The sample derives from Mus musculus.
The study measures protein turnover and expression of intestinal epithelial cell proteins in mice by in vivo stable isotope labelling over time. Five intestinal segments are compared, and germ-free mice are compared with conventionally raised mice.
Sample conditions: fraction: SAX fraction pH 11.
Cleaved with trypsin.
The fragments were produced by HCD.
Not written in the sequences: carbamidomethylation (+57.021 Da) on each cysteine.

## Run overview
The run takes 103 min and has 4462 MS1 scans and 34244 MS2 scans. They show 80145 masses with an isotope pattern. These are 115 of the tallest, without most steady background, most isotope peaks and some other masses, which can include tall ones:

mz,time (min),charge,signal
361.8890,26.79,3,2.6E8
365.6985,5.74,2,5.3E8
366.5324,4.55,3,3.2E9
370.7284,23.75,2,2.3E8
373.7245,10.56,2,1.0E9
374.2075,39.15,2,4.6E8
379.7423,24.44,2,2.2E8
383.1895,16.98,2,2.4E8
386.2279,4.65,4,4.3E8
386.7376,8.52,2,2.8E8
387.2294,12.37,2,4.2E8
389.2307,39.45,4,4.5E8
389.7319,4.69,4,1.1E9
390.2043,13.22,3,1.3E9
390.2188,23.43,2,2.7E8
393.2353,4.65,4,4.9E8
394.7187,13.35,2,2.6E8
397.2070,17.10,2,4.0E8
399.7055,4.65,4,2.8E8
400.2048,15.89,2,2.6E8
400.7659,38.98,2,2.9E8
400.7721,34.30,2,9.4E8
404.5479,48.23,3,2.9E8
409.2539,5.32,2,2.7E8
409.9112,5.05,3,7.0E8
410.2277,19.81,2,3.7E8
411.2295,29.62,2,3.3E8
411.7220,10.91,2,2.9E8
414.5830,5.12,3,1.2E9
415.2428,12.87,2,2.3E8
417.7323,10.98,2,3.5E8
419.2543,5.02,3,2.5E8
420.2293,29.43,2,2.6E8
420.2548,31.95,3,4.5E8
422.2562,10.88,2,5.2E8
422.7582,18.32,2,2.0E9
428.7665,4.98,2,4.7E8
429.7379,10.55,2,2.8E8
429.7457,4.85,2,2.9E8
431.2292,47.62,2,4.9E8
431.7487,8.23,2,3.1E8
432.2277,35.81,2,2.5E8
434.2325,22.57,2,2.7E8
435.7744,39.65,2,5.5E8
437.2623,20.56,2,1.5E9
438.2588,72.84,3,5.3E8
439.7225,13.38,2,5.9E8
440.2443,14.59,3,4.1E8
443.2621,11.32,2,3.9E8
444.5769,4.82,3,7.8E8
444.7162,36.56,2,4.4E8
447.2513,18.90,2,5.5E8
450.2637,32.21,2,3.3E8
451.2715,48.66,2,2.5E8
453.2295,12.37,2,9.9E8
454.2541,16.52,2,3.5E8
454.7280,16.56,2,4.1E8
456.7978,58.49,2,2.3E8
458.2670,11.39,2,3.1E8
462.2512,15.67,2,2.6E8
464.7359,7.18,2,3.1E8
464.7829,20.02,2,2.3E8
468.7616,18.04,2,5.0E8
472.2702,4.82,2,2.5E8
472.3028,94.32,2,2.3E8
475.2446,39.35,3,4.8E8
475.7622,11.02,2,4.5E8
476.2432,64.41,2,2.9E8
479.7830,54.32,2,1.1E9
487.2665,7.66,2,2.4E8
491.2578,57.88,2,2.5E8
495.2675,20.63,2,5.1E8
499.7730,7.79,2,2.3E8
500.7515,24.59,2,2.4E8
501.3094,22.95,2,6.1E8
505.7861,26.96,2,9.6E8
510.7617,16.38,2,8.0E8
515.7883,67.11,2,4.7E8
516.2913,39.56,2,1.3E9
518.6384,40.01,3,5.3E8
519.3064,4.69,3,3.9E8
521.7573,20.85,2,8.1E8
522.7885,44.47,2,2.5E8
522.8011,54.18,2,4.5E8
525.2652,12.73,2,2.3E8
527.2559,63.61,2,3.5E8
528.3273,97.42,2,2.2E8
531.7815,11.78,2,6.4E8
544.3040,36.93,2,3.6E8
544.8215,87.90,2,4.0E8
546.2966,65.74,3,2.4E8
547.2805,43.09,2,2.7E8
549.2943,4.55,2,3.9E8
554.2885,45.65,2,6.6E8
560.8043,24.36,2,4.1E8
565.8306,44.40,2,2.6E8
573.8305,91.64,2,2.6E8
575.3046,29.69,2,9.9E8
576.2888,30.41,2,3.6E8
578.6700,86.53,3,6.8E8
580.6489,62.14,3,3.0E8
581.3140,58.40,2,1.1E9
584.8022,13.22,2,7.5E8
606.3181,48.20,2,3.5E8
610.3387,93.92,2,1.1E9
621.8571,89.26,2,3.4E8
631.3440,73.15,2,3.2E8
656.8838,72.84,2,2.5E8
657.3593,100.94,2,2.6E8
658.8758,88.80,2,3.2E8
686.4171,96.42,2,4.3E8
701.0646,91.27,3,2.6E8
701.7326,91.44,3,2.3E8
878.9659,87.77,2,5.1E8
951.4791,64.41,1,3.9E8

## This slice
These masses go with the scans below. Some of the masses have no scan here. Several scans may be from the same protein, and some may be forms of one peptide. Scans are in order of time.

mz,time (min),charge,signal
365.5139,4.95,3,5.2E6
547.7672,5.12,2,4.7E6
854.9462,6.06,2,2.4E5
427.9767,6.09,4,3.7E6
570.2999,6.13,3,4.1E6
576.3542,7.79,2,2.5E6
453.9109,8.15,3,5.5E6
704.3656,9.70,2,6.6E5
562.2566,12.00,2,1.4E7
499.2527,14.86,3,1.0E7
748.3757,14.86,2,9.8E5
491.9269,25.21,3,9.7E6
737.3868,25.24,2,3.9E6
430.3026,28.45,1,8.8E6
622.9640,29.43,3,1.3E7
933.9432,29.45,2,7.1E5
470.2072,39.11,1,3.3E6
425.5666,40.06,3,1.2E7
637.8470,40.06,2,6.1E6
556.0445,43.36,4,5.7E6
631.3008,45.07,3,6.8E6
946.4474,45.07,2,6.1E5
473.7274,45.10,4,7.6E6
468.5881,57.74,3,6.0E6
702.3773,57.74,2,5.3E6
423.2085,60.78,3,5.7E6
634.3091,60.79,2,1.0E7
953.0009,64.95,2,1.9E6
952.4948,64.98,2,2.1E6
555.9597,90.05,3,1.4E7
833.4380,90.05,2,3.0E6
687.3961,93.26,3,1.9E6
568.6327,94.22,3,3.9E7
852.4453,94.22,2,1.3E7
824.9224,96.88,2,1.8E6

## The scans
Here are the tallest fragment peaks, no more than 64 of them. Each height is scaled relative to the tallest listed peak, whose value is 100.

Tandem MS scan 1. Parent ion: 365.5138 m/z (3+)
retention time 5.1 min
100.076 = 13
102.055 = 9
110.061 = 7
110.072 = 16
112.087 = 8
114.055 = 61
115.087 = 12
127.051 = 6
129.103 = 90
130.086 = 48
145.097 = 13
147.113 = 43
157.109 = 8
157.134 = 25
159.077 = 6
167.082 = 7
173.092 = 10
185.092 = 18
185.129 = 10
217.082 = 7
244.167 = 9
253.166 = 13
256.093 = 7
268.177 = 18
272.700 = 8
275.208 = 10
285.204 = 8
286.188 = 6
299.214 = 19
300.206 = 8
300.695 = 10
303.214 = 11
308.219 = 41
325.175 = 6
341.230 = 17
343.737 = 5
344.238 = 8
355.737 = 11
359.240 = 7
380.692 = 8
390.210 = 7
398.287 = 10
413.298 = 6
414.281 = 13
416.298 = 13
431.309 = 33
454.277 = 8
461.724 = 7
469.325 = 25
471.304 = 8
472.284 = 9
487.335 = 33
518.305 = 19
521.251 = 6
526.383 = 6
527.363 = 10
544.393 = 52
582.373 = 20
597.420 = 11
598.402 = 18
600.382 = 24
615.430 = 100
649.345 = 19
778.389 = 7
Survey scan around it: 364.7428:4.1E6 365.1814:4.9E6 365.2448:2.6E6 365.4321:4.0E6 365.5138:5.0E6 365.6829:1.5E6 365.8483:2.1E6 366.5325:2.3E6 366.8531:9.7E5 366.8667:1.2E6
Peptide call: ATGSEMSQRK
How sure: 0.99
Alternative assignments: none
Fragment ions: 129.103 y1-H2O, 130.086 y1-NH3, 147.113 y1, 518.305 y4, 649.345 y5, 145.097 a2, 303.214 y2, 173.092 b2, 102.055 E immonium, 112.087 R-NH3 immonium, 380.692 y6-H2O(2+), 285.204 y2-H2O, 778.389 y6, 461.724 y8(2+), 286.188 y2-NH3, 325.175 y5(2+)

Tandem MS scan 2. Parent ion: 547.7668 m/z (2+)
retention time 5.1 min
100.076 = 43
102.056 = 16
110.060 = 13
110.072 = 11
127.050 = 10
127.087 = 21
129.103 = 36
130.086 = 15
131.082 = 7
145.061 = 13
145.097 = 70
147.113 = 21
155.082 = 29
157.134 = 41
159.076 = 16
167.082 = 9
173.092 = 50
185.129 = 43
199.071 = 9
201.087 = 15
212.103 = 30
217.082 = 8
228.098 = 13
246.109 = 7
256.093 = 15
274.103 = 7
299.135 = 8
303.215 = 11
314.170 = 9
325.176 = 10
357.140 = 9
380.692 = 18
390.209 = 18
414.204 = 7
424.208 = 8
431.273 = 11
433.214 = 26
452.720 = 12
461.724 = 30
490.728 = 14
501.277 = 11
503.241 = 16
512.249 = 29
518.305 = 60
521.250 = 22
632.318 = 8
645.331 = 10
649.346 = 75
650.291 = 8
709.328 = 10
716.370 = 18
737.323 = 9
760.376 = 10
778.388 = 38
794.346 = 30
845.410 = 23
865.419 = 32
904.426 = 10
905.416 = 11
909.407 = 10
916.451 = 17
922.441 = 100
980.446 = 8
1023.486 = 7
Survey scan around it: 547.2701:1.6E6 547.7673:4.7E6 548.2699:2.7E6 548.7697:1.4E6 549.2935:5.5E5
The same neutral mass as scan 1, in a different charge state and at about the same time. Recurring here: that scan's b2, y1, y2, y4, y5, y5(2+), y6 and y8(2+).
Peptide call: ATGSEMSQRK
How sure: 0.99
Alternative assignments: none
Fragment ions: 922.441 y8, 649.346 y5, 145.097 a2, 518.305 y4, 173.092 b2, 778.388 y6, 129.103 y1-H2O, 865.419 y7, 212.103 b3-H2O, 461.724 y8(2+), 155.082 b2-H2O, 512.249 y9(2+), 433.214 y7(2+), 147.113 y1, 380.692 y6-H2O(2+), 503.241 y9-H2O(2+), 102.056 E immonium, 159.076 internal-TG, 130.086 y1-NH3, 256.093 internal-GSE-H2O, 228.098 internal-TGS-H2O, 145.061 internal-GS, 452.720 y8-H2O(2+), 905.416 y8-NH3, 303.215 y2, 501.277 y4-NH3, 431.273 y3, 325.176 y5(2+), 127.050 internal-GS-H2O, 760.376 y6-H2O, 904.426 y8-H2O, 199.071 internal-SE-H2O, 424.208 y7-H2O(2+), 299.135 b4-H2O, 217.082 internal-SE, 632.318 y5-NH3, 131.082 internal-TG-CO, 246.109 internal-TGS, 274.103 internal-GSE, 1023.486 y9

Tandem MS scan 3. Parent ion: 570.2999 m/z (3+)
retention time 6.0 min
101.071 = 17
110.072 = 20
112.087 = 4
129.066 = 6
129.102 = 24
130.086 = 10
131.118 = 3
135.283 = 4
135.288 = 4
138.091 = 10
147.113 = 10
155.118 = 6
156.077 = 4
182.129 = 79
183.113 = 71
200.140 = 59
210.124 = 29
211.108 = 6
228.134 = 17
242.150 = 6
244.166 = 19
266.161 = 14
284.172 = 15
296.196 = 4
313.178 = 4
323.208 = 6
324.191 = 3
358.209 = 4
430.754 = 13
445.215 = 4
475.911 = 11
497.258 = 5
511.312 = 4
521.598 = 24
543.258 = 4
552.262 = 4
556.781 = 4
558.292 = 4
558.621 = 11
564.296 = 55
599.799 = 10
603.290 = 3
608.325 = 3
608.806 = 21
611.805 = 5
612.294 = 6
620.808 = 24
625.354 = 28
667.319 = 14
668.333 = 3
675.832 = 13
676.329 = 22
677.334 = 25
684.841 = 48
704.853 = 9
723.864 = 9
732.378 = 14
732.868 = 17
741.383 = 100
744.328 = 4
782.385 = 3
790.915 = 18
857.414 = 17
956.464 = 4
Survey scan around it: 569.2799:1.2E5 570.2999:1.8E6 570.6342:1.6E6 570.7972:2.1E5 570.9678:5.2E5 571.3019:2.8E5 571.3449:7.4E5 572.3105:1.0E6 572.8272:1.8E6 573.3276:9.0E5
Peptide call: QVIQQRSEDNARHK
How sure: 0.99
Alternative assignments: none
Fragment ions: 741.383 y12(2+), 200.140 a2, 564.296 prec-H2O(3+), 684.841 y11(2+), 210.124 b2-H2O, 625.354 y5, 129.102 y1-H2O, 620.808 y10(2+), 676.329 y11-NH3(2+), 110.072 H immonium, 790.915 y13(2+), 228.134 b2, 101.071 a1, 732.868 y12-NH3(2+), 284.172 y2, 266.161 y2-H2O, 732.378 y12-H2O(2+), 675.832 y11-H2O(2+), 130.086 y1-NH3, 147.113 y1, 599.799 b10(2+), 704.853 b12-NH3(2+), 211.108 b2-NH3, 242.150 internal-IQ, 323.208 b3-H2O, 612.294 y10-NH3(2+), 611.805 y10-H2O(2+), 956.464 y8, 112.087 R-NH3 immonium, 511.312 y4, 313.178 y5(2+), 556.781 y9(2+), 324.191 b3-NH3, 608.325 y5-NH3

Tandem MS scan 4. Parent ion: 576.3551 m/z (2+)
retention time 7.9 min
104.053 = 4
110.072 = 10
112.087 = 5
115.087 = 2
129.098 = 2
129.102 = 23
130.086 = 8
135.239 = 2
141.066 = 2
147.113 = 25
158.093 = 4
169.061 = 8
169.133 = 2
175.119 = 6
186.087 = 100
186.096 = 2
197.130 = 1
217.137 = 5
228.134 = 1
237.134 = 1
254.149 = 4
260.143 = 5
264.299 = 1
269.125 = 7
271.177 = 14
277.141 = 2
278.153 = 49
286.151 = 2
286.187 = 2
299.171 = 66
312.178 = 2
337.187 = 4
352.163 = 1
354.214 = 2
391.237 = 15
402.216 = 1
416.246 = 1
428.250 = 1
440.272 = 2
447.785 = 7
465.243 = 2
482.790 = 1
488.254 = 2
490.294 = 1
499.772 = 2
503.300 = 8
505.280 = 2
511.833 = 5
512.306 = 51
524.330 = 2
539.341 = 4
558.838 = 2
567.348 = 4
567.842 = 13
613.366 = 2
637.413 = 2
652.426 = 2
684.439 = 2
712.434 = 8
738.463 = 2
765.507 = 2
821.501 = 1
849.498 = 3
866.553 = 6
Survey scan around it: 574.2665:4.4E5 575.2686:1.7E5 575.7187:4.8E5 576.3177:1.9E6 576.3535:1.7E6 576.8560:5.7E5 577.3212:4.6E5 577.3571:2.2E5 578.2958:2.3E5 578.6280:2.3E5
Peptide call: ERTLLVHRK
How sure: 0.99
Alternative assignments: none
Fragment ions: 147.113 y1, 129.102 y1-H2O, 567.842 prec-NH3(2+), 110.072 H immonium, 503.300 b8(2+), 130.086 y1-NH3, 712.434 b6, 269.125 b2-NH3, 866.553 y7, 112.087 R-NH3 immonium, 511.833 y8(2+), 539.341 y4, 567.348 prec-H2O(2+), 849.498 b7, 765.507 y6, 286.151 b2, 613.366 b5, 440.272 y3, 652.426 y5, 684.439 a6, 286.187 y2-NH3, 416.246 b7-H2O(2+), 821.501 a7

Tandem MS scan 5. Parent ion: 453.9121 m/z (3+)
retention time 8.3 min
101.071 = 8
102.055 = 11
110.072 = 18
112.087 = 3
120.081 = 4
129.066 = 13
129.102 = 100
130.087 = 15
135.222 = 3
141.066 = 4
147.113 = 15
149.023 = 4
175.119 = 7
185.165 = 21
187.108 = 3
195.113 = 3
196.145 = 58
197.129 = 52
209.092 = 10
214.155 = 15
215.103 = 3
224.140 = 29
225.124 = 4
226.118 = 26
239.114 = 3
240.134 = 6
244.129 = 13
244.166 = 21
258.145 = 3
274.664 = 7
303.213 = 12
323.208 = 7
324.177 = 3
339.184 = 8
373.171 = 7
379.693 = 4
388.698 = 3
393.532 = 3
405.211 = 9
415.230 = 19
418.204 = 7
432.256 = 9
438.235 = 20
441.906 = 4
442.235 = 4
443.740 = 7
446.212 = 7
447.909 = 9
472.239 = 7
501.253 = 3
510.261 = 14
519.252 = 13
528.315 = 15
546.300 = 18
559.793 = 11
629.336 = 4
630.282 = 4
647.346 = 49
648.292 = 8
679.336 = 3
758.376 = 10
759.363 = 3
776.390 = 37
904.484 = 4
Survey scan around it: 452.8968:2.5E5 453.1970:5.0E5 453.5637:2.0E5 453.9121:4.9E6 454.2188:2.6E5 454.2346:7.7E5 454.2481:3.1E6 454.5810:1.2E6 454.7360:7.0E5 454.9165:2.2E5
Peptide call: QLVDKETNERK
How sure: 0.99
Alternative assignments: none
Fragment ions: 129.102 y1-H2O, 647.346 y5, 776.390 y6, 224.140 b2-H2O, 438.235 b4-H2O, 415.230 y3-NH3, 546.300 y4, 147.113 y1, 130.087 y1-NH3, 214.155 a2, 510.261 y8(2+), 244.129 internal-DK, 303.213 y2, 559.793 y9(2+), 102.055 E immonium, 758.376 y6-H2O, 447.909 prec-H2O(3+), 432.256 y3, 101.071 a1, 323.208 b3-H2O, 472.239 internal-VDKE, 443.740 y7-H2O(2+), 373.171 internal-DKE, 240.134 internal-KE-H2O, 379.693 y6-H2O(2+), 225.124 b2-NH3, 629.336 y5-H2O, 904.484 y7, 388.698 y6(2+), 759.363 y6-NH3, 501.253 y8-H2O(2+), 187.108 internal-VD-CO, 215.103 internal-VD, 324.177 y5(2+), 112.087 R-NH3 immonium, 258.145 internal-KE

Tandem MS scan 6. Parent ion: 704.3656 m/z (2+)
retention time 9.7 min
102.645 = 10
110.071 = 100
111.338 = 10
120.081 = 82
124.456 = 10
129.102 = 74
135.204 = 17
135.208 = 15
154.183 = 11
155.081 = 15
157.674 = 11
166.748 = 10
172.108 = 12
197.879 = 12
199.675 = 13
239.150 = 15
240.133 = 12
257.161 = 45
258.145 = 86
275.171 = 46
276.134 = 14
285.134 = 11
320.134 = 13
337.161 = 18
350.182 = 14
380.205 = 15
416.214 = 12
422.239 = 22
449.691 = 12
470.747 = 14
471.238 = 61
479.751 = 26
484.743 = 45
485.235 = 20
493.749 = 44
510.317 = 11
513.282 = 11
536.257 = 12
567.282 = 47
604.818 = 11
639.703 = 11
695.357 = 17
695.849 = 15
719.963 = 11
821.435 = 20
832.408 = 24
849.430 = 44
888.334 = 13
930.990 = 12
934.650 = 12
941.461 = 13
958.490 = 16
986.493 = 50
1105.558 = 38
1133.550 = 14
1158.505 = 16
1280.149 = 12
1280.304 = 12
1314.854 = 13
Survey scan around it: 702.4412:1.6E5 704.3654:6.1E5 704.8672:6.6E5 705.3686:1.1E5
Peptide call: QAHLRNEHFQK
How sure: 0.99
Alternative assignments: none
Fragment ions: 110.071 H immonium, 258.145 y2-NH3, 120.081 F immonium, 129.102 y1-H2O, 471.238 y7-NH3(2+), 986.493 b8, 567.282 b9(2+), 275.171 y2, 484.743 b8-H2O(2+), 257.161 y2-H2O, 493.749 b8(2+), 849.430 b7, 1105.558 a9, 479.751 y7(2+), 832.408 b7-NH3, 422.239 y3, 821.435 a7, 485.235 b8-NH3(2+), 337.161 b3, 695.357 prec-H2O(2+), 958.490 y7, 695.849 prec-NH3(2+), 276.134 internal-FQ, 1133.550 b9, 941.461 y7-NH3, 320.134 b3-NH3, 172.108 a2, 416.214 b7-H2O(2+), 604.818 y9(2+), 285.134 internal-HF

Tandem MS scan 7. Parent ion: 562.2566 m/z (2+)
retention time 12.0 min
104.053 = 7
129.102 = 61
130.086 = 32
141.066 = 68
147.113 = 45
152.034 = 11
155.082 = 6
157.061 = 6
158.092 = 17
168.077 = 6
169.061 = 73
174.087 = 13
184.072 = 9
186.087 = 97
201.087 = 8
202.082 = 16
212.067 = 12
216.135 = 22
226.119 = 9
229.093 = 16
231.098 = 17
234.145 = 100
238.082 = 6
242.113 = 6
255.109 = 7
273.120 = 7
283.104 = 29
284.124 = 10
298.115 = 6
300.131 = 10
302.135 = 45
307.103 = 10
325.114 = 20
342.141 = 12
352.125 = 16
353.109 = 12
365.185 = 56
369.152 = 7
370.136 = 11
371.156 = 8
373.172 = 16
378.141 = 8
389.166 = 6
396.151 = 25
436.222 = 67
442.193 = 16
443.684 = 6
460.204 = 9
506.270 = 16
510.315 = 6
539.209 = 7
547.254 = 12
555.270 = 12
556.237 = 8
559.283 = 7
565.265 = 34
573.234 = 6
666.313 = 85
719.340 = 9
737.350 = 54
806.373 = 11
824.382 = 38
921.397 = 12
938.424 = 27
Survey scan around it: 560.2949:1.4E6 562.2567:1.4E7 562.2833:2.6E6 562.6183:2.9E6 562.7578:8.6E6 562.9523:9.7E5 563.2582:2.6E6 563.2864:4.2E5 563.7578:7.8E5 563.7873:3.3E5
Peptide call: ANNSATEAMSK
How sure: 0.99
Alternative assignments: none
Fragment ions: 234.145 y2, 186.087 b2, 666.313 y6, 169.061 b2-NH3, 436.222 y4, 129.102 y1-H2O, 365.185 y3, 737.350 y7, 302.135 internal-ATE, 147.113 y1, 824.382 y8, 565.265 y5, 130.086 y1-NH3, 283.104 b3-NH3, 938.424 y9, 216.135 y2-H2O, 231.098 internal-TE, 158.092 a2, 373.172 internal-ATEA, 229.093 internal-NN, 202.082 internal-NS, 174.087 internal-NS-CO, 547.254 y5-H2O, 921.397 y9-NH3, 806.373 y8-H2O, 370.136 b4-NH3, 284.124 internal-ATE-H2O, 300.131 b3, 184.072 internal-NS-H2O, 719.340 y7-H2O, 201.087 internal-EA, 255.109 internal-NSA-H2O, 273.120 internal-NSA, 369.152 b4-H2O, 104.053 M immonium, 168.077 b2-H2O, 389.166 internal-SATE

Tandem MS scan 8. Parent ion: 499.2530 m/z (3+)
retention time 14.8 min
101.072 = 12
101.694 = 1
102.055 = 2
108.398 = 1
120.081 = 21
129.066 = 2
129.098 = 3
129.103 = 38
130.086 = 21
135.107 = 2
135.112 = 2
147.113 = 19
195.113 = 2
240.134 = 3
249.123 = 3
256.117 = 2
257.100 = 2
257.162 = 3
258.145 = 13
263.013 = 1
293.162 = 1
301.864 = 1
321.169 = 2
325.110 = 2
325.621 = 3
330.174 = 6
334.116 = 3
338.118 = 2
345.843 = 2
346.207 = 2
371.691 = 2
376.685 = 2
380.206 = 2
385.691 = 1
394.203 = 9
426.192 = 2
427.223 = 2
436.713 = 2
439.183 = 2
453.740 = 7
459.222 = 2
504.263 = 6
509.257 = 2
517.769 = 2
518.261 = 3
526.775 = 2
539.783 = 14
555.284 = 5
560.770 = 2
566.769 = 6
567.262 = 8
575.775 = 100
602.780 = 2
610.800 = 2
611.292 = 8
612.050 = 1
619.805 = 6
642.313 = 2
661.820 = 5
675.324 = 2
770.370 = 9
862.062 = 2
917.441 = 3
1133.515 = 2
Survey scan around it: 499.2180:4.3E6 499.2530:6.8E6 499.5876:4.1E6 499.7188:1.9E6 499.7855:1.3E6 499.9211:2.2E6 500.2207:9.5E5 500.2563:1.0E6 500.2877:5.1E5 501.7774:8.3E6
Peptide call: RRMQSQFTDAQK
How sure: 0.99
Alternative assignments: none
Fragment ions: 575.775 b9(2+), 129.103 y1-H2O, 120.081 F immonium, 130.086 y1-NH3, 147.113 y1, 258.145 y2-NH3, 101.072 Q immonium, 770.370 b6-NH3, 394.203 b6(2+), 567.262 b9-NH3(2+), 611.292 b10(2+), 330.174 b5(2+), 566.769 b9-H2O(2+), 555.284 b4-NH3, 249.123 internal-FT, 518.261 b8(2+), 257.162 y2-H2O, 917.441 b7-NH3, 346.207 y3, 509.257 b8-H2O(2+), 321.169 b5-H2O(2+), 427.223 b3-NH3, 459.222 b7-NH3(2+), 1133.515 b9-NH3, 675.324 b11(2+), 602.780 b10-NH3(2+), 642.313 b5-NH3, 385.691 b6-NH3(2+)

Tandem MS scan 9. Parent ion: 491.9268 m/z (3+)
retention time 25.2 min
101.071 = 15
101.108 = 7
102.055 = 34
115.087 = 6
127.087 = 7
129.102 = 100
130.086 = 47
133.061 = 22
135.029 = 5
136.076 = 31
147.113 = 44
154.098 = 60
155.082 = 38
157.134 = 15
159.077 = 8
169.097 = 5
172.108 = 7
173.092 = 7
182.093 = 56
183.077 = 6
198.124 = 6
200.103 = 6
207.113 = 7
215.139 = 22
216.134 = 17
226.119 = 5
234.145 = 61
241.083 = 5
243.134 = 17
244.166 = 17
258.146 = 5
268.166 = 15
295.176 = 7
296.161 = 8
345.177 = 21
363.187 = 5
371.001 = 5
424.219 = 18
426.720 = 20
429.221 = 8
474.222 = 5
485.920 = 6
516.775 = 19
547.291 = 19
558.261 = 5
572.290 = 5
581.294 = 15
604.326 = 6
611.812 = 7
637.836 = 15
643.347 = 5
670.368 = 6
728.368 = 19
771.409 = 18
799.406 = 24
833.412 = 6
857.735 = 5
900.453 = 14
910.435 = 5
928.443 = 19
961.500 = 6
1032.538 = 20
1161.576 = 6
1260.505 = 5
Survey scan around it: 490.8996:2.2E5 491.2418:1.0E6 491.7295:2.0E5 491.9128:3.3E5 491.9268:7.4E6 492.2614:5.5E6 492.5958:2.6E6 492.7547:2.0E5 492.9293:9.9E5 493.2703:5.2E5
Peptide call: QALEASNRIQESK
How sure: 0.99
Alternative assignments: none
Fragment ions: 129.102 y1-H2O, 234.145 y2, 182.093 b2-H2O, 130.086 y1-NH3, 147.113 y1, 102.055 E immonium, 215.139 internal-LE-CO, 345.177 y3-H2O, 426.720 b8-H2O(2+), 1032.538 y9, 547.291 b10-H2O(2+), 516.775 y9(2+), 424.219 b4-H2O, 216.134 y2-H2O, 243.134 internal-LE, 101.071 a1, 581.294 y10(2+), 637.836 y11(2+), 296.161 b3-NH3, 429.221 y7-NH3(2+), 159.077 internal-AS, 101.108 K immonium, 173.092 y3-H2O(2+), 611.812 b11-H2O(2+), 172.108 a2, 295.176 b3-H2O, 485.920 prec-H2O(3+), 1161.576 y10, 961.500 y8, 604.326 y5, 200.103 b2, 183.077 b2-NH3, 363.187 y3, 474.222 y4-NH3, 572.290 y10-H2O(2+)

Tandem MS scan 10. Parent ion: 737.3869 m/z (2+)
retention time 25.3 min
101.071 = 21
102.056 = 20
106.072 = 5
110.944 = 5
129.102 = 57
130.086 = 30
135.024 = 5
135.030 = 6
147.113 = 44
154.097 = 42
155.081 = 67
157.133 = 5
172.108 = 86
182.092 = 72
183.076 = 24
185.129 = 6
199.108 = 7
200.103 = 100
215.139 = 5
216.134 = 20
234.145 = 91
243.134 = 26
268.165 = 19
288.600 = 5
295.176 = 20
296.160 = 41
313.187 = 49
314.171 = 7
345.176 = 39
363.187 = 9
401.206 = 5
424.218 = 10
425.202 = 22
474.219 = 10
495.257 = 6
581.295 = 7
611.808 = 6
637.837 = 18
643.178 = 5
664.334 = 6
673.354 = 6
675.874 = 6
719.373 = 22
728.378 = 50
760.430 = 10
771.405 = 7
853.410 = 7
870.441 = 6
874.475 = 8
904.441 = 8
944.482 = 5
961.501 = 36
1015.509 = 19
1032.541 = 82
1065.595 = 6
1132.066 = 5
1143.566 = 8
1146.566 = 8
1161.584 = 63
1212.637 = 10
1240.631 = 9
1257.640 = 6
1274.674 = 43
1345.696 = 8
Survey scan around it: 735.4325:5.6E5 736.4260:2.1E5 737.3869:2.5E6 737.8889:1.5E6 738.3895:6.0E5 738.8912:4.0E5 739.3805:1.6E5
The same neutral mass as scan 9, at another charge and at about the same time. Recurring here: scan 9's y1, y2, y3, y8, y9, y10, y10(2+) and y11(2+).
Peptide call: QALEASNRIQESK
How sure: 0.99
Alternative assignments: none
Fragment ions: 200.103 b2, 234.145 y2, 172.108 a2, 1032.541 y9, 182.092 b2-H2O, 1161.584 y10, 129.102 y1-H2O, 728.378 prec-H2O(2+), 313.187 b3, 147.113 y1, 1274.674 y11, 296.160 b3-NH3, 345.176 y3-H2O, 961.501 y8, 130.086 y1-NH3, 243.134 internal-LE, 183.076 b2-NH3, 425.202 b4-NH3, 101.071 a1, 216.134 y2-H2O, 102.056 E immonium, 295.176 b3-H2O, 1015.509 y9-NH3, 637.837 y11(2+), 1212.637 a11, 424.218 b4-H2O, 474.219 y4-NH3, 760.430 y6, 1240.631 b11, 363.187 y3, 1143.566 y10-H2O, 874.475 y7, 1345.696 y12, 314.171 internal-ALE, 853.410 b8-NH3, 581.295 y10(2+), 495.257 b5-H2O, 870.441 b8, 185.129 internal-AL, 611.808 b11-H2O(2+), 1257.640 y11-NH3, 673.354 y12(2+), 664.334 b12(2+), 157.133 internal-AL-CO, 944.482 y8-NH3, 215.139 internal-LE-CO

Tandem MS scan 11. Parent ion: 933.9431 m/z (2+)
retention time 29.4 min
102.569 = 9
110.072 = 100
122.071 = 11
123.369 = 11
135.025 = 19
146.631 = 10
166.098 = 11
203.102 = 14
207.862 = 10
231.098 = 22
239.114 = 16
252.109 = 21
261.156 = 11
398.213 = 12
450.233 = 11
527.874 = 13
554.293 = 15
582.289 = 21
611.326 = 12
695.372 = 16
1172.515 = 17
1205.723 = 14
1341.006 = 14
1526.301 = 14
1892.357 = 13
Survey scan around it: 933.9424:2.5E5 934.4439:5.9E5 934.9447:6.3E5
Peptide call: TEITHLGTCQDVNHNK
How sure: 0.90
Alternative assignments: none
Fragment ions: 110.072 H immonium, 231.098 b2, 252.109 internal-NH, 582.289 b5, 1172.515 y10, 239.114 internal-TH, 695.372 b6, 554.293 a5, 203.102 a2, 398.213 y3, 611.326 y5, 261.156 y2

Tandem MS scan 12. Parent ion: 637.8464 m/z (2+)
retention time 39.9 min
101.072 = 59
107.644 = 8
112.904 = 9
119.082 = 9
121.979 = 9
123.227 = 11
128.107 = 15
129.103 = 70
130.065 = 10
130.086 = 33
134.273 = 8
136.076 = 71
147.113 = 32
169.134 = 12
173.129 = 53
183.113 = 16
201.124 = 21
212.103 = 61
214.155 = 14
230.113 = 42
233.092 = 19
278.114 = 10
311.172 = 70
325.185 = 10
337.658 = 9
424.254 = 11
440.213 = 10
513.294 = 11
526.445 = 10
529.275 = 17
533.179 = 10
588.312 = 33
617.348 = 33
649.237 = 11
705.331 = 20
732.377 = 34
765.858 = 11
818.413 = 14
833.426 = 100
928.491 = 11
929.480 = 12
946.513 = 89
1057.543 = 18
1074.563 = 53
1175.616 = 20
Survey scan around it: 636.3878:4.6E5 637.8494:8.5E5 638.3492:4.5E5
Peptide call: VTQLTDRWQK
How sure: 0.99
Alternative assignments: none
Fragment ions: 833.426 y6, 946.513 y7, 311.172 b3-H2O, 129.103 y1-H2O, 212.103 internal-TQ-H2O, 101.072 Q immonium, 1074.563 y8, 173.129 a2, 230.113 internal-TQ, 732.377 y5, 130.086 y1-NH3, 588.312 y9(2+), 617.348 y4, 147.113 y1, 201.124 b2, 1175.616 y9, 1057.543 y8-NH3, 529.275 y8-NH3(2+), 183.113 b2-H2O, 929.480 y7-NH3, 424.254 b4-H2O, 928.491 y7-H2O

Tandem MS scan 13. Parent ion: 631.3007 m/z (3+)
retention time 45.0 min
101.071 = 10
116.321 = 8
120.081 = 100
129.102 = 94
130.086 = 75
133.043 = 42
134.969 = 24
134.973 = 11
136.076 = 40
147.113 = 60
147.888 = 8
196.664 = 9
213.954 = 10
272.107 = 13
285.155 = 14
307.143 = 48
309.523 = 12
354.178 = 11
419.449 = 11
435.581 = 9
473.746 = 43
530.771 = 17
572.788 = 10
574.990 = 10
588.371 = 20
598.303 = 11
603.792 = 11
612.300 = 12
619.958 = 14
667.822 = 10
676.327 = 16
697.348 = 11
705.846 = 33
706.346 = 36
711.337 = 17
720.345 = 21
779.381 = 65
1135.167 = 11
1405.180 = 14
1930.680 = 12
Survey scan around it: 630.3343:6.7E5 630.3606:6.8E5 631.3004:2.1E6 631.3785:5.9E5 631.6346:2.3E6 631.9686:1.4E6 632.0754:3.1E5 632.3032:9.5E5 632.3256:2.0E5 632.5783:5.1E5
Peptide call: QLRNYRDNYQSFCK
How sure: 0.90
Alternative assignments: none
Fragment ions: 120.081 F immonium, 129.102 y1-H2O, 130.086 y1-NH3, 147.113 y1, 307.143 y2, 473.746 b7(2+), 133.043 C(cam) immonium, 136.076 Y immonium, 530.771 b8(2+), 711.337 b11-NH3(2+), 676.327 b10(2+), 612.300 b9(2+), 603.792 b9-NH3(2+), 667.822 b10-NH3(2+), 101.071 a1

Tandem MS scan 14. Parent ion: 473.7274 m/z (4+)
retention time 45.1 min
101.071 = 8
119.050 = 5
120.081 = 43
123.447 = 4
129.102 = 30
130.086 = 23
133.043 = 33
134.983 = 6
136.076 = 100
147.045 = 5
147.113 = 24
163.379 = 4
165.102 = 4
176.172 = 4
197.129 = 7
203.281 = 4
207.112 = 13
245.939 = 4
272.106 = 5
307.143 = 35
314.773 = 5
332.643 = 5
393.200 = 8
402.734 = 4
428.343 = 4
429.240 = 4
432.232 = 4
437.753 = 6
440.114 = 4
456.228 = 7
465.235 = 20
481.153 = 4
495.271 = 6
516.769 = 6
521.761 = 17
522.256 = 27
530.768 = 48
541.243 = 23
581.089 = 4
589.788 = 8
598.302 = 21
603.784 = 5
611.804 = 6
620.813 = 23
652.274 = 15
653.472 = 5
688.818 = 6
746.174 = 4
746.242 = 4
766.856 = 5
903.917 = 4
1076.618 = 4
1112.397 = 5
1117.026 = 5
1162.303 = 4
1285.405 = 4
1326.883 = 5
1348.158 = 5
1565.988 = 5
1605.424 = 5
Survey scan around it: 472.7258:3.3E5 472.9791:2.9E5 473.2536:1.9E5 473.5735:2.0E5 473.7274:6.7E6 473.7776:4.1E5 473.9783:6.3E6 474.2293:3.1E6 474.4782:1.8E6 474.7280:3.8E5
Same neutral mass as scan 13, in a different charge state and at about the same time. Shared peaks include scan 13's b8(2+), y1 and y2.
Peptide call: QLRNYRDNYQSFCK
How sure: 0.90
Alternative assignments: none
Fragment ions: 136.076 Y immonium, 530.768 b8(2+), 120.081 F immonium, 307.143 y2, 133.043 C(cam) immonium, 129.102 y1-H2O, 522.256 b8-NH3(2+), 147.113 y1, 130.086 y1-NH3, 541.243 y4, 465.235 b7-NH3(2+), 521.761 b8-H2O(2+), 652.274 y5-NH3, 101.071 a1, 495.271 b4-NH3, 603.784 b9-NH3(2+)

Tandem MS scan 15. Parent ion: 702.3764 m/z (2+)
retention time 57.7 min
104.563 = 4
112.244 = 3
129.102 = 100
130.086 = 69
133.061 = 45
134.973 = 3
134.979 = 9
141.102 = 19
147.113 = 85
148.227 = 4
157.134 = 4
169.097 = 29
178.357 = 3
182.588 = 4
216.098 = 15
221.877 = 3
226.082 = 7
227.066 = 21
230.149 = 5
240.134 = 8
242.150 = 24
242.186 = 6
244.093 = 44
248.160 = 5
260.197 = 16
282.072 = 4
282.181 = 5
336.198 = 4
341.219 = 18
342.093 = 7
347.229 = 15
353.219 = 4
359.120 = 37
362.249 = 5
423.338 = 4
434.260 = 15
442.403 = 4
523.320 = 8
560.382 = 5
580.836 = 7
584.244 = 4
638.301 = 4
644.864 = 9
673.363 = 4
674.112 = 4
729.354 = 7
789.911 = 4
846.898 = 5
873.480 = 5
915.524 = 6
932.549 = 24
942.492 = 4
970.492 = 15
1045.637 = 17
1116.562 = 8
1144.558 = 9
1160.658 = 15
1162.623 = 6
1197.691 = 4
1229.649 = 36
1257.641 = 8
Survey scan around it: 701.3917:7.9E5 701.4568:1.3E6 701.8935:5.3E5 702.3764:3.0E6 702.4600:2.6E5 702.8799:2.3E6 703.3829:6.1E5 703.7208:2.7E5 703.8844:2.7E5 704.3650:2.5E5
Peptide call: DQDITRIQSSLK
How sure: 0.99
Alternative assignments: none
Fragment ions: 129.102 y1-H2O, 147.113 y1, 130.086 y1-NH3, 244.093 b2, 359.120 b3, 1229.649 a11, 242.150 internal-IQ, 932.549 y8, 227.066 b2-NH3, 1045.637 y9, 260.197 y2, 1160.658 y10, 970.492 b8, 216.098 a2, 347.229 y3, 434.260 y4, 644.864 y11(2+), 1144.558 b10, 1116.562 a10, 1257.641 b11, 523.320 y9(2+), 729.354 b6, 226.082 b2-H2O, 342.093 b3-NH3, 580.836 y10(2+), 242.186 y2-H2O, 915.524 y8-NH3

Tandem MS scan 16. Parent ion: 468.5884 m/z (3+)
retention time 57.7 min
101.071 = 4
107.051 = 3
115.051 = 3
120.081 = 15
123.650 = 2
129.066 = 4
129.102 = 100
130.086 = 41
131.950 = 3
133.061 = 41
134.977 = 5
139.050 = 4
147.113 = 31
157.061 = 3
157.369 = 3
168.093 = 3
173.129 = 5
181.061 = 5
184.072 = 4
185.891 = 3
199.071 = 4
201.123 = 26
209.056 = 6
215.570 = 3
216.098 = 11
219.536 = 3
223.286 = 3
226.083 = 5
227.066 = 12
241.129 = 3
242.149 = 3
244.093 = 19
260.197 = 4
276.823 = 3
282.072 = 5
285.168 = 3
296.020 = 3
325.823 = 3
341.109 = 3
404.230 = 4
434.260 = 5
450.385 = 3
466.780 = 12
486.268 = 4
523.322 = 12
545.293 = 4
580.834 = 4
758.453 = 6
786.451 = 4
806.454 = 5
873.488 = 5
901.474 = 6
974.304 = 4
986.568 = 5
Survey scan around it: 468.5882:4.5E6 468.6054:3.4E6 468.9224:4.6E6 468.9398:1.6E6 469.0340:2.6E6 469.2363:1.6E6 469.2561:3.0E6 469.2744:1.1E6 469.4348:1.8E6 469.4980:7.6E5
Same neutral mass as scan 15, in a different charge state and at about the same time. Shared peaks include scan 15's b2, y1, y2, y4, y9(2+) and y10(2+).
Peptide call: DQDITRIQSSLK
How sure: 0.99
Alternative assignments: none
Fragment ions: 129.102 y1-H2O, 130.086 y1-NH3, 147.113 y1, 244.093 b2, 227.066 b2-NH3, 466.780 y8(2+), 523.322 y9(2+), 216.098 a2, 226.083 b2-H2O, 434.260 y4, 580.834 y10(2+), 486.268 internal-DITR, 101.071 Q immonium, 260.197 y2, 545.293 y5-NH3, 341.109 b3-H2O

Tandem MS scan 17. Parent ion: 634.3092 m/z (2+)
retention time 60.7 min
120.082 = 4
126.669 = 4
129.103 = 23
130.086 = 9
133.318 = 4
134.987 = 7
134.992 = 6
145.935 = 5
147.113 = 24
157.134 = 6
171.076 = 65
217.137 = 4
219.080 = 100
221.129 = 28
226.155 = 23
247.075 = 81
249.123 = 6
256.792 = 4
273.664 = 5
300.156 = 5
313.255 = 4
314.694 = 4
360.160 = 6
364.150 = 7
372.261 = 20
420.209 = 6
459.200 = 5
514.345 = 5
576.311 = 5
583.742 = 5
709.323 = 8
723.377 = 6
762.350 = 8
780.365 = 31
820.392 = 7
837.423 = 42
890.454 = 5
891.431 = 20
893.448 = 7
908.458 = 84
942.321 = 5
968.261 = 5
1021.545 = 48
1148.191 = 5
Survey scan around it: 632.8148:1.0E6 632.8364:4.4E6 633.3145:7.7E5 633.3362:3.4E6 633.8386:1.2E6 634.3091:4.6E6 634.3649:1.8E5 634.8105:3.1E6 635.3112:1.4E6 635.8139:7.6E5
Peptide call: DMLANFRGSEK
How sure: 0.99
Alternative assignments: none
Fragment ions: 219.080 a2, 908.458 y8, 247.075 b2, 1021.545 y9, 837.423 y7, 147.113 y1, 129.103 y1-H2O, 891.431 y8-NH3, 130.086 y1-NH3, 820.392 y7-NH3, 723.377 y6, 360.160 b3, 420.209 y4, 576.311 y5, 890.454 y8-H2O, 120.082 F immonium

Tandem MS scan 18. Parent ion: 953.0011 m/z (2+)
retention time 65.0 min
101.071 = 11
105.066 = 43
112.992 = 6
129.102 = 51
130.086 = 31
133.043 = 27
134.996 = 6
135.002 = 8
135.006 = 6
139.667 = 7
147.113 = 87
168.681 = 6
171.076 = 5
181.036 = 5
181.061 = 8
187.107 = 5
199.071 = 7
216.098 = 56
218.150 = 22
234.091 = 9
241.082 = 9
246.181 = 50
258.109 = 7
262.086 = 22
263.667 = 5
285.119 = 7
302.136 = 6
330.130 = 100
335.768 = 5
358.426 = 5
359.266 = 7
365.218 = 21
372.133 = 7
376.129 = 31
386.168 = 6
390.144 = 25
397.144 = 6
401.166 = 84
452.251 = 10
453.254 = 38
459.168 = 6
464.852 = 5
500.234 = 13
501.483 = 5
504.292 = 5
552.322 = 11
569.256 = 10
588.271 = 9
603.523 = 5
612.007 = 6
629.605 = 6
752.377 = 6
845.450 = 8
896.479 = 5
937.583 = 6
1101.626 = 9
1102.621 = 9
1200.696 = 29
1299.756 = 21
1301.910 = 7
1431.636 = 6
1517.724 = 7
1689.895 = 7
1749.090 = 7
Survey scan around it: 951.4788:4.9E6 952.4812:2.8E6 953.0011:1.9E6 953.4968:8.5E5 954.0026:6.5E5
Peptide call: SQCTQVVQERESLLVK with an M+1 precursor
How sure: 0.98
Alternative assignments: none
Fragment ions: 147.113 y1, 216.098 b2, 129.102 y1-H2O, 246.181 y2, 376.129 b3, 130.086 y1-NH3, 1200.696 y10, 133.043 C(cam) immonium, 390.144 internal-QCT, 1299.756 y11, 101.071 Q immonium, 1102.621 y9 isotope, 1101.626 y9, 372.133 internal-QCT-H2O, 359.266 y3, 199.071 b2-NH3, 459.168 b4-H2O

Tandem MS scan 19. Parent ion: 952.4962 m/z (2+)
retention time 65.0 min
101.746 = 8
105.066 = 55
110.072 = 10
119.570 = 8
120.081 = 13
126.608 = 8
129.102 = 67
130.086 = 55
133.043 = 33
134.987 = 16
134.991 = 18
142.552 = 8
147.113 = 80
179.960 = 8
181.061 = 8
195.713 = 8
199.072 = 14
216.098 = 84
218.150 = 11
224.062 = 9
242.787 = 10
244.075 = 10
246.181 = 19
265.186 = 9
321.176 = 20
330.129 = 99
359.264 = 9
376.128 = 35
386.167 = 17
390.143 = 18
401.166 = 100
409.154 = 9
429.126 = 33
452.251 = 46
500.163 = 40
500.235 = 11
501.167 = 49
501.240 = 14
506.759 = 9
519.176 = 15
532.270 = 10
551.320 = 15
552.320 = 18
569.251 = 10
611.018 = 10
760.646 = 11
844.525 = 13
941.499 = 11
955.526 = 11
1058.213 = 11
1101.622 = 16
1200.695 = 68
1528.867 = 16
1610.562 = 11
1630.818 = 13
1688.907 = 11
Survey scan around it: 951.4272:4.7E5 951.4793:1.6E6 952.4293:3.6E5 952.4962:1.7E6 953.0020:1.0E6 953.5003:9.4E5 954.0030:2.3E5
Peptide call: SQCTQVVQERESLLVK
How sure: 0.99
Alternative assignments: none
Fragment ions: 216.098 b2, 147.113 y1, 1200.695 y10, 129.102 y1-H2O, 130.086 y1-NH3, 376.128 b3, 133.043 C(cam) immonium, 246.181 y2, 390.143 internal-QCT, 1101.622 y9, 1528.867 y13, 551.320 y9(2+), 199.072 b2-NH3, 844.525 y7, 1688.907 y14, 359.264 y3

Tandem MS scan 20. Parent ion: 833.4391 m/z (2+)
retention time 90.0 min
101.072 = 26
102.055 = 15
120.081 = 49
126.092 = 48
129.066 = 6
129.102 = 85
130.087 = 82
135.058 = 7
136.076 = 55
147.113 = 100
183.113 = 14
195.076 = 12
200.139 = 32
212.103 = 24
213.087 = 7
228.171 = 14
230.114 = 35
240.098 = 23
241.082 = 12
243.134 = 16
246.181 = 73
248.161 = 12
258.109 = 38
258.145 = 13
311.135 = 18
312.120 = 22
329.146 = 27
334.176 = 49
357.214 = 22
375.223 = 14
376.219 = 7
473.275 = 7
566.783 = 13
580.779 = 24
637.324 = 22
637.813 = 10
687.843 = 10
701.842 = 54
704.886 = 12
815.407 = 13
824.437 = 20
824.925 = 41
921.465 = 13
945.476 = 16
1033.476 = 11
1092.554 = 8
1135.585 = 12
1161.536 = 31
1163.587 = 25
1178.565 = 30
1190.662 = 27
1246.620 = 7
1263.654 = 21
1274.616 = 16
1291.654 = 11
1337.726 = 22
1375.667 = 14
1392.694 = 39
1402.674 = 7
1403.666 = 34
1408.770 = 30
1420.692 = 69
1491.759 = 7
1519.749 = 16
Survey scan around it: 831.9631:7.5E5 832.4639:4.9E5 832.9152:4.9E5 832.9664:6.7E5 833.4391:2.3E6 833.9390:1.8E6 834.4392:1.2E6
Peptide call: QEAFSIRMSQLEVK
How sure: 0.99
Alternative assignments: none
Fragment ions: 147.113 y1, 129.102 y1-H2O, 130.087 y1-NH3, 246.181 y2, 1420.692 b12, 701.842 b12-H2O(2+), 120.081 F immonium, 824.925 prec-NH3(2+), 1392.694 a12, 258.109 b2, 230.114 a2, 1403.666 b12-NH3, 1161.536 b10-NH3, 1178.565 b10, 1408.770 y12, 1190.662 y10, 329.146 b3, 101.072 a1, 580.779 b10-H2O(2+), 240.098 b2-H2O, 312.120 b3-NH3, 1337.726 y11, 637.324 b11-H2O(2+), 357.214 y3-H2O, 1263.654 a11, 824.437 prec-H2O(2+), 311.135 b3-H2O, 243.134 internal-LE, 1519.749 b13, 1274.616 b11-NH3, 102.055 E immonium, 375.223 y3, 228.171 y2-H2O, 815.407 b7-NH3, 241.082 b2-NH3, 704.886 y12(2+), 1291.654 b11, 1033.476 b9-NH3, 637.813 b11-NH3(2+), 1402.674 b12-H2O, 1491.759 a13

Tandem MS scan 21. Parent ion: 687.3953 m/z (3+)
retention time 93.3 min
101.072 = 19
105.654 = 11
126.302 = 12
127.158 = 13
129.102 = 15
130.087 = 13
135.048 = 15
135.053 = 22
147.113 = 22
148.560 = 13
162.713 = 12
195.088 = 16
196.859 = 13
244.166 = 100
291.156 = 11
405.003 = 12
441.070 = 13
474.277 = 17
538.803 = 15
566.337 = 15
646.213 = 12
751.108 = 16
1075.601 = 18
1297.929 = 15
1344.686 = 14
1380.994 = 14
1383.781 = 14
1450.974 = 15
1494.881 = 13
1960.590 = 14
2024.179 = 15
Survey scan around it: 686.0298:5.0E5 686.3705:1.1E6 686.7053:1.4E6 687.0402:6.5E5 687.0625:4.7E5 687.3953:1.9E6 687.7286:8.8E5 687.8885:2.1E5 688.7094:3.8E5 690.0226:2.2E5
Peptide call: GHGIRLLEAQIATGGIIDPK with an M+1 precursor
How sure: 0.90
Alternative assignments: none
Fragment ions: 244.166 y2, 147.113 y1, 101.072 Q immonium, 1075.601 b10, 474.277 b9(2+), 195.088 b2, 129.102 y1-H2O, 130.087 y1-NH3

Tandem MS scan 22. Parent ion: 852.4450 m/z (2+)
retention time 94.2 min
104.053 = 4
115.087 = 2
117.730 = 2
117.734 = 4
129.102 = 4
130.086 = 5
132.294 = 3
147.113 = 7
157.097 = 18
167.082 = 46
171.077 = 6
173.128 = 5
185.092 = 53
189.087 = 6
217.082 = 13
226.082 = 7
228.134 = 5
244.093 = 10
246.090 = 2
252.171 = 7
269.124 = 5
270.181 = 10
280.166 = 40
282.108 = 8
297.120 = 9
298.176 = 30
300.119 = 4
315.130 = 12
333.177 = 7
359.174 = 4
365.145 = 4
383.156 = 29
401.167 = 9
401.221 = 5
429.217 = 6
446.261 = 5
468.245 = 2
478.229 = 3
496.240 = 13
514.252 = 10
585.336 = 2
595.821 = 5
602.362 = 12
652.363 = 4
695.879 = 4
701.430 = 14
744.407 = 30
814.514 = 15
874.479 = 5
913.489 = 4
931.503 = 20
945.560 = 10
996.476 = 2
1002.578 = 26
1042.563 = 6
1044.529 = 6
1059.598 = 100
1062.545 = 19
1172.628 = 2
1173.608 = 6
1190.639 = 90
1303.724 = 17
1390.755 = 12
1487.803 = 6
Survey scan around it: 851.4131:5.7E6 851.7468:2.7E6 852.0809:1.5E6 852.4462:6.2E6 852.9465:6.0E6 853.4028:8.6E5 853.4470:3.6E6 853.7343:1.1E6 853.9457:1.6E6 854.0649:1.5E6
Peptide call: TDPSIMGGMIVRIGEK
How sure: 0.99
Alternative assignments: none
Fragment ions: 1059.598 y10, 1190.639 y11, 185.092 internal-PS, 167.082 internal-PS-H2O, 280.166 internal-PSI-H2O, 298.176 internal-PSI, 744.407 y14(2+), 383.156 b4-H2O, 1002.578 y9, 157.097 internal-PS-CO, 1303.724 y12, 814.514 y7, 701.430 y6, 496.240 b5-H2O, 217.082 b2, 602.362 y5, 1390.755 y13, 945.560 y8, 514.252 b5, 401.167 b4, 282.108 internal-DPS-H2O, 147.113 y1, 333.177 y3, 1173.608 y11-NH3, 1487.803 y14, 1042.563 y10-NH3, 189.087 a2, 429.217 internal-PSIM, 446.261 y4, 595.821 y11(2+), 401.221 internal-GMIV, 130.086 y1-NH3, 652.363 y12(2+), 129.102 y1-H2O, 300.119 internal-DPS, 104.053 M immonium, 359.174 internal-IMGG, 695.879 y13(2+), 246.090 internal-MGG, 1172.628 y11-H2O, 585.336 y5-NH3

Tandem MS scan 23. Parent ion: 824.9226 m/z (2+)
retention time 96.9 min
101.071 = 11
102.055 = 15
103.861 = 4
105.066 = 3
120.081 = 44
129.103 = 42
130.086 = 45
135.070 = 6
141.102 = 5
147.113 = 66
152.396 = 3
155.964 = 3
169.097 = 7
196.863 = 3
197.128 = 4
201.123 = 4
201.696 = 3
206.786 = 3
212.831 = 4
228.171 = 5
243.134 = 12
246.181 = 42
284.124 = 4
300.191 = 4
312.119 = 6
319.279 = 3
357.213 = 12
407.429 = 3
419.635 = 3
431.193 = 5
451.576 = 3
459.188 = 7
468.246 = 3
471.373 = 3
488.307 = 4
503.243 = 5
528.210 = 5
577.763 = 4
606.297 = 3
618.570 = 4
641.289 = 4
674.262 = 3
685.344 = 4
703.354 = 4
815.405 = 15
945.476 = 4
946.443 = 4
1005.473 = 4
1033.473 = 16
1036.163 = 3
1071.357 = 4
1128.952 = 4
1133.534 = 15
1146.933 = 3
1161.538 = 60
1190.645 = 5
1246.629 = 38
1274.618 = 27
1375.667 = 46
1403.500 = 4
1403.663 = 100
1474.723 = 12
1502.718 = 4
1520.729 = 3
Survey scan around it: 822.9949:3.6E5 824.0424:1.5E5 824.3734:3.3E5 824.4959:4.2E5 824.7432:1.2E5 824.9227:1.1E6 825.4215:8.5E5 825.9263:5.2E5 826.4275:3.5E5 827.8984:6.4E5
Against scan 20, the neutral mass is about 17.03 Da lighter. Shared peaks include scan 20's y1, y2 and y10. Shifted by that mass: scan 20's b3 to 312.119, b10 to 1161.538, b11 to 1274.618, b12 to 1403.663, b13 to 1502.718.
Peptide call: (-17.03)-QEAFSIRMSQLEVK
How sure: 0.99
Alternative assignments: none
Fragment ions: 1403.663 b12, 147.113 y1, 1161.538 b10, 1375.667 a12, 130.086 y1-NH3, 120.081 F immonium, 246.181 y2, 129.103 y1-H2O, 1246.629 a11, 1274.618 b11, 1033.473 b9, 1133.534 a10, 102.055 E immonium, 815.405 b7, 357.213 y3-H2O, 243.134 internal-LE, 101.071 Q immonium, 459.188 b4, 312.119 b3, 431.193 a4, 1190.645 y10, 503.243 internal-RMSQ, 528.210 b5-H2O, 228.171 y2-H2O, 284.124 a3, 201.123 internal-SI, 1502.718 b13, 641.289 b6-H2O, 488.307 y4, 946.443 b8

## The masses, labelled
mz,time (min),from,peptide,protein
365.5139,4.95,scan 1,ATGSEMSQRK,Dsp
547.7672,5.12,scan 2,ATGSEMSQRK,Dsp
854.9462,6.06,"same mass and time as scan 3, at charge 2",QVIQQRSEDNARHK,Dsp
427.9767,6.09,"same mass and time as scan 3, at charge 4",QVIQQRSEDNARHK,Dsp
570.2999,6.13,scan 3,QVIQQRSEDNARHK,Dsp
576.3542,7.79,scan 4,ERTLLVHRK,Rtcb
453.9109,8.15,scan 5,QLVDKETNERK,Dsp
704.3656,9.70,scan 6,QAHLRNEHFQK,Dsp
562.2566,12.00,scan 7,ANNSATEAMSK,Dsp
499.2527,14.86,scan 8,RRMQSQFTDAQK,Dsp
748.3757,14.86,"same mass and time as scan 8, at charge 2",RRMQSQFTDAQK,Dsp
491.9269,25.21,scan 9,QALEASNRIQESK,Dsp
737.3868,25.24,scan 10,QALEASNRIQESK,Dsp
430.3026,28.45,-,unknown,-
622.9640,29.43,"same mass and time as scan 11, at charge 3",TEITHLGTCQDVNHNK,Dsp
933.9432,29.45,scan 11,TEITHLGTCQDVNHNK,Dsp
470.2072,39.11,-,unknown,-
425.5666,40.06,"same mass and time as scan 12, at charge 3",VTQLTDRWQK,Dsp
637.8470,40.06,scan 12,VTQLTDRWQK,Dsp
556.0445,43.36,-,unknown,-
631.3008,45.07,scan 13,QLRNYRDNYQSFCK,Dsp
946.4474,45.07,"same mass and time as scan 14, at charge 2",QLRNYRDNYQSFCK,Dsp
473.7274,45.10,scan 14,QLRNYRDNYQSFCK,Dsp
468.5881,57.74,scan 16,DQDITRIQSSLK,Dsp
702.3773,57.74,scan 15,DQDITRIQSSLK,Dsp
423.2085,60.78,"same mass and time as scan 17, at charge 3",DMLANFRGSEK,Dsp
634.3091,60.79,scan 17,DMLANFRGSEK,Dsp
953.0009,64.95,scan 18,SQCTQVVQERESLLVK with an M+1 precursor,Dsp
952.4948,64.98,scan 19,SQCTQVVQERESLLVK,Dsp
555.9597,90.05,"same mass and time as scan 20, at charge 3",QEAFSIRMSQLEVK,Dsp
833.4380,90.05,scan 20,QEAFSIRMSQLEVK,Dsp
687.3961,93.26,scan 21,GHGIRLLEAQIATGGIIDPK with an M+1 precursor,Dsp
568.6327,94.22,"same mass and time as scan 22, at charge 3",TDPSIMGGMIVRIGEK,Atp5po
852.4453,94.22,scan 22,TDPSIMGGMIVRIGEK,Atp5po
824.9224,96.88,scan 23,(-17.03)-QEAFSIRMSQLEVK,Dsp

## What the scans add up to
- Scans 1, 2, 3, 5, 6, 7, 8, 9, 10, 11, 12, 13, 14, 15, 16, 17, 18, 19, 20, 21 and 23: 15 peptides of Desmoplakin (Dsp, E9Q557). These scans cover residues 321-334, 618-629, 650-665, 740-750, 872-881, 899-912, 1309-1322, 1447-1456, 1500-1510, 1529-1539, 1565-1576, 1689-1699, 1802-1830 and 2374-2393 of its 2883 residues.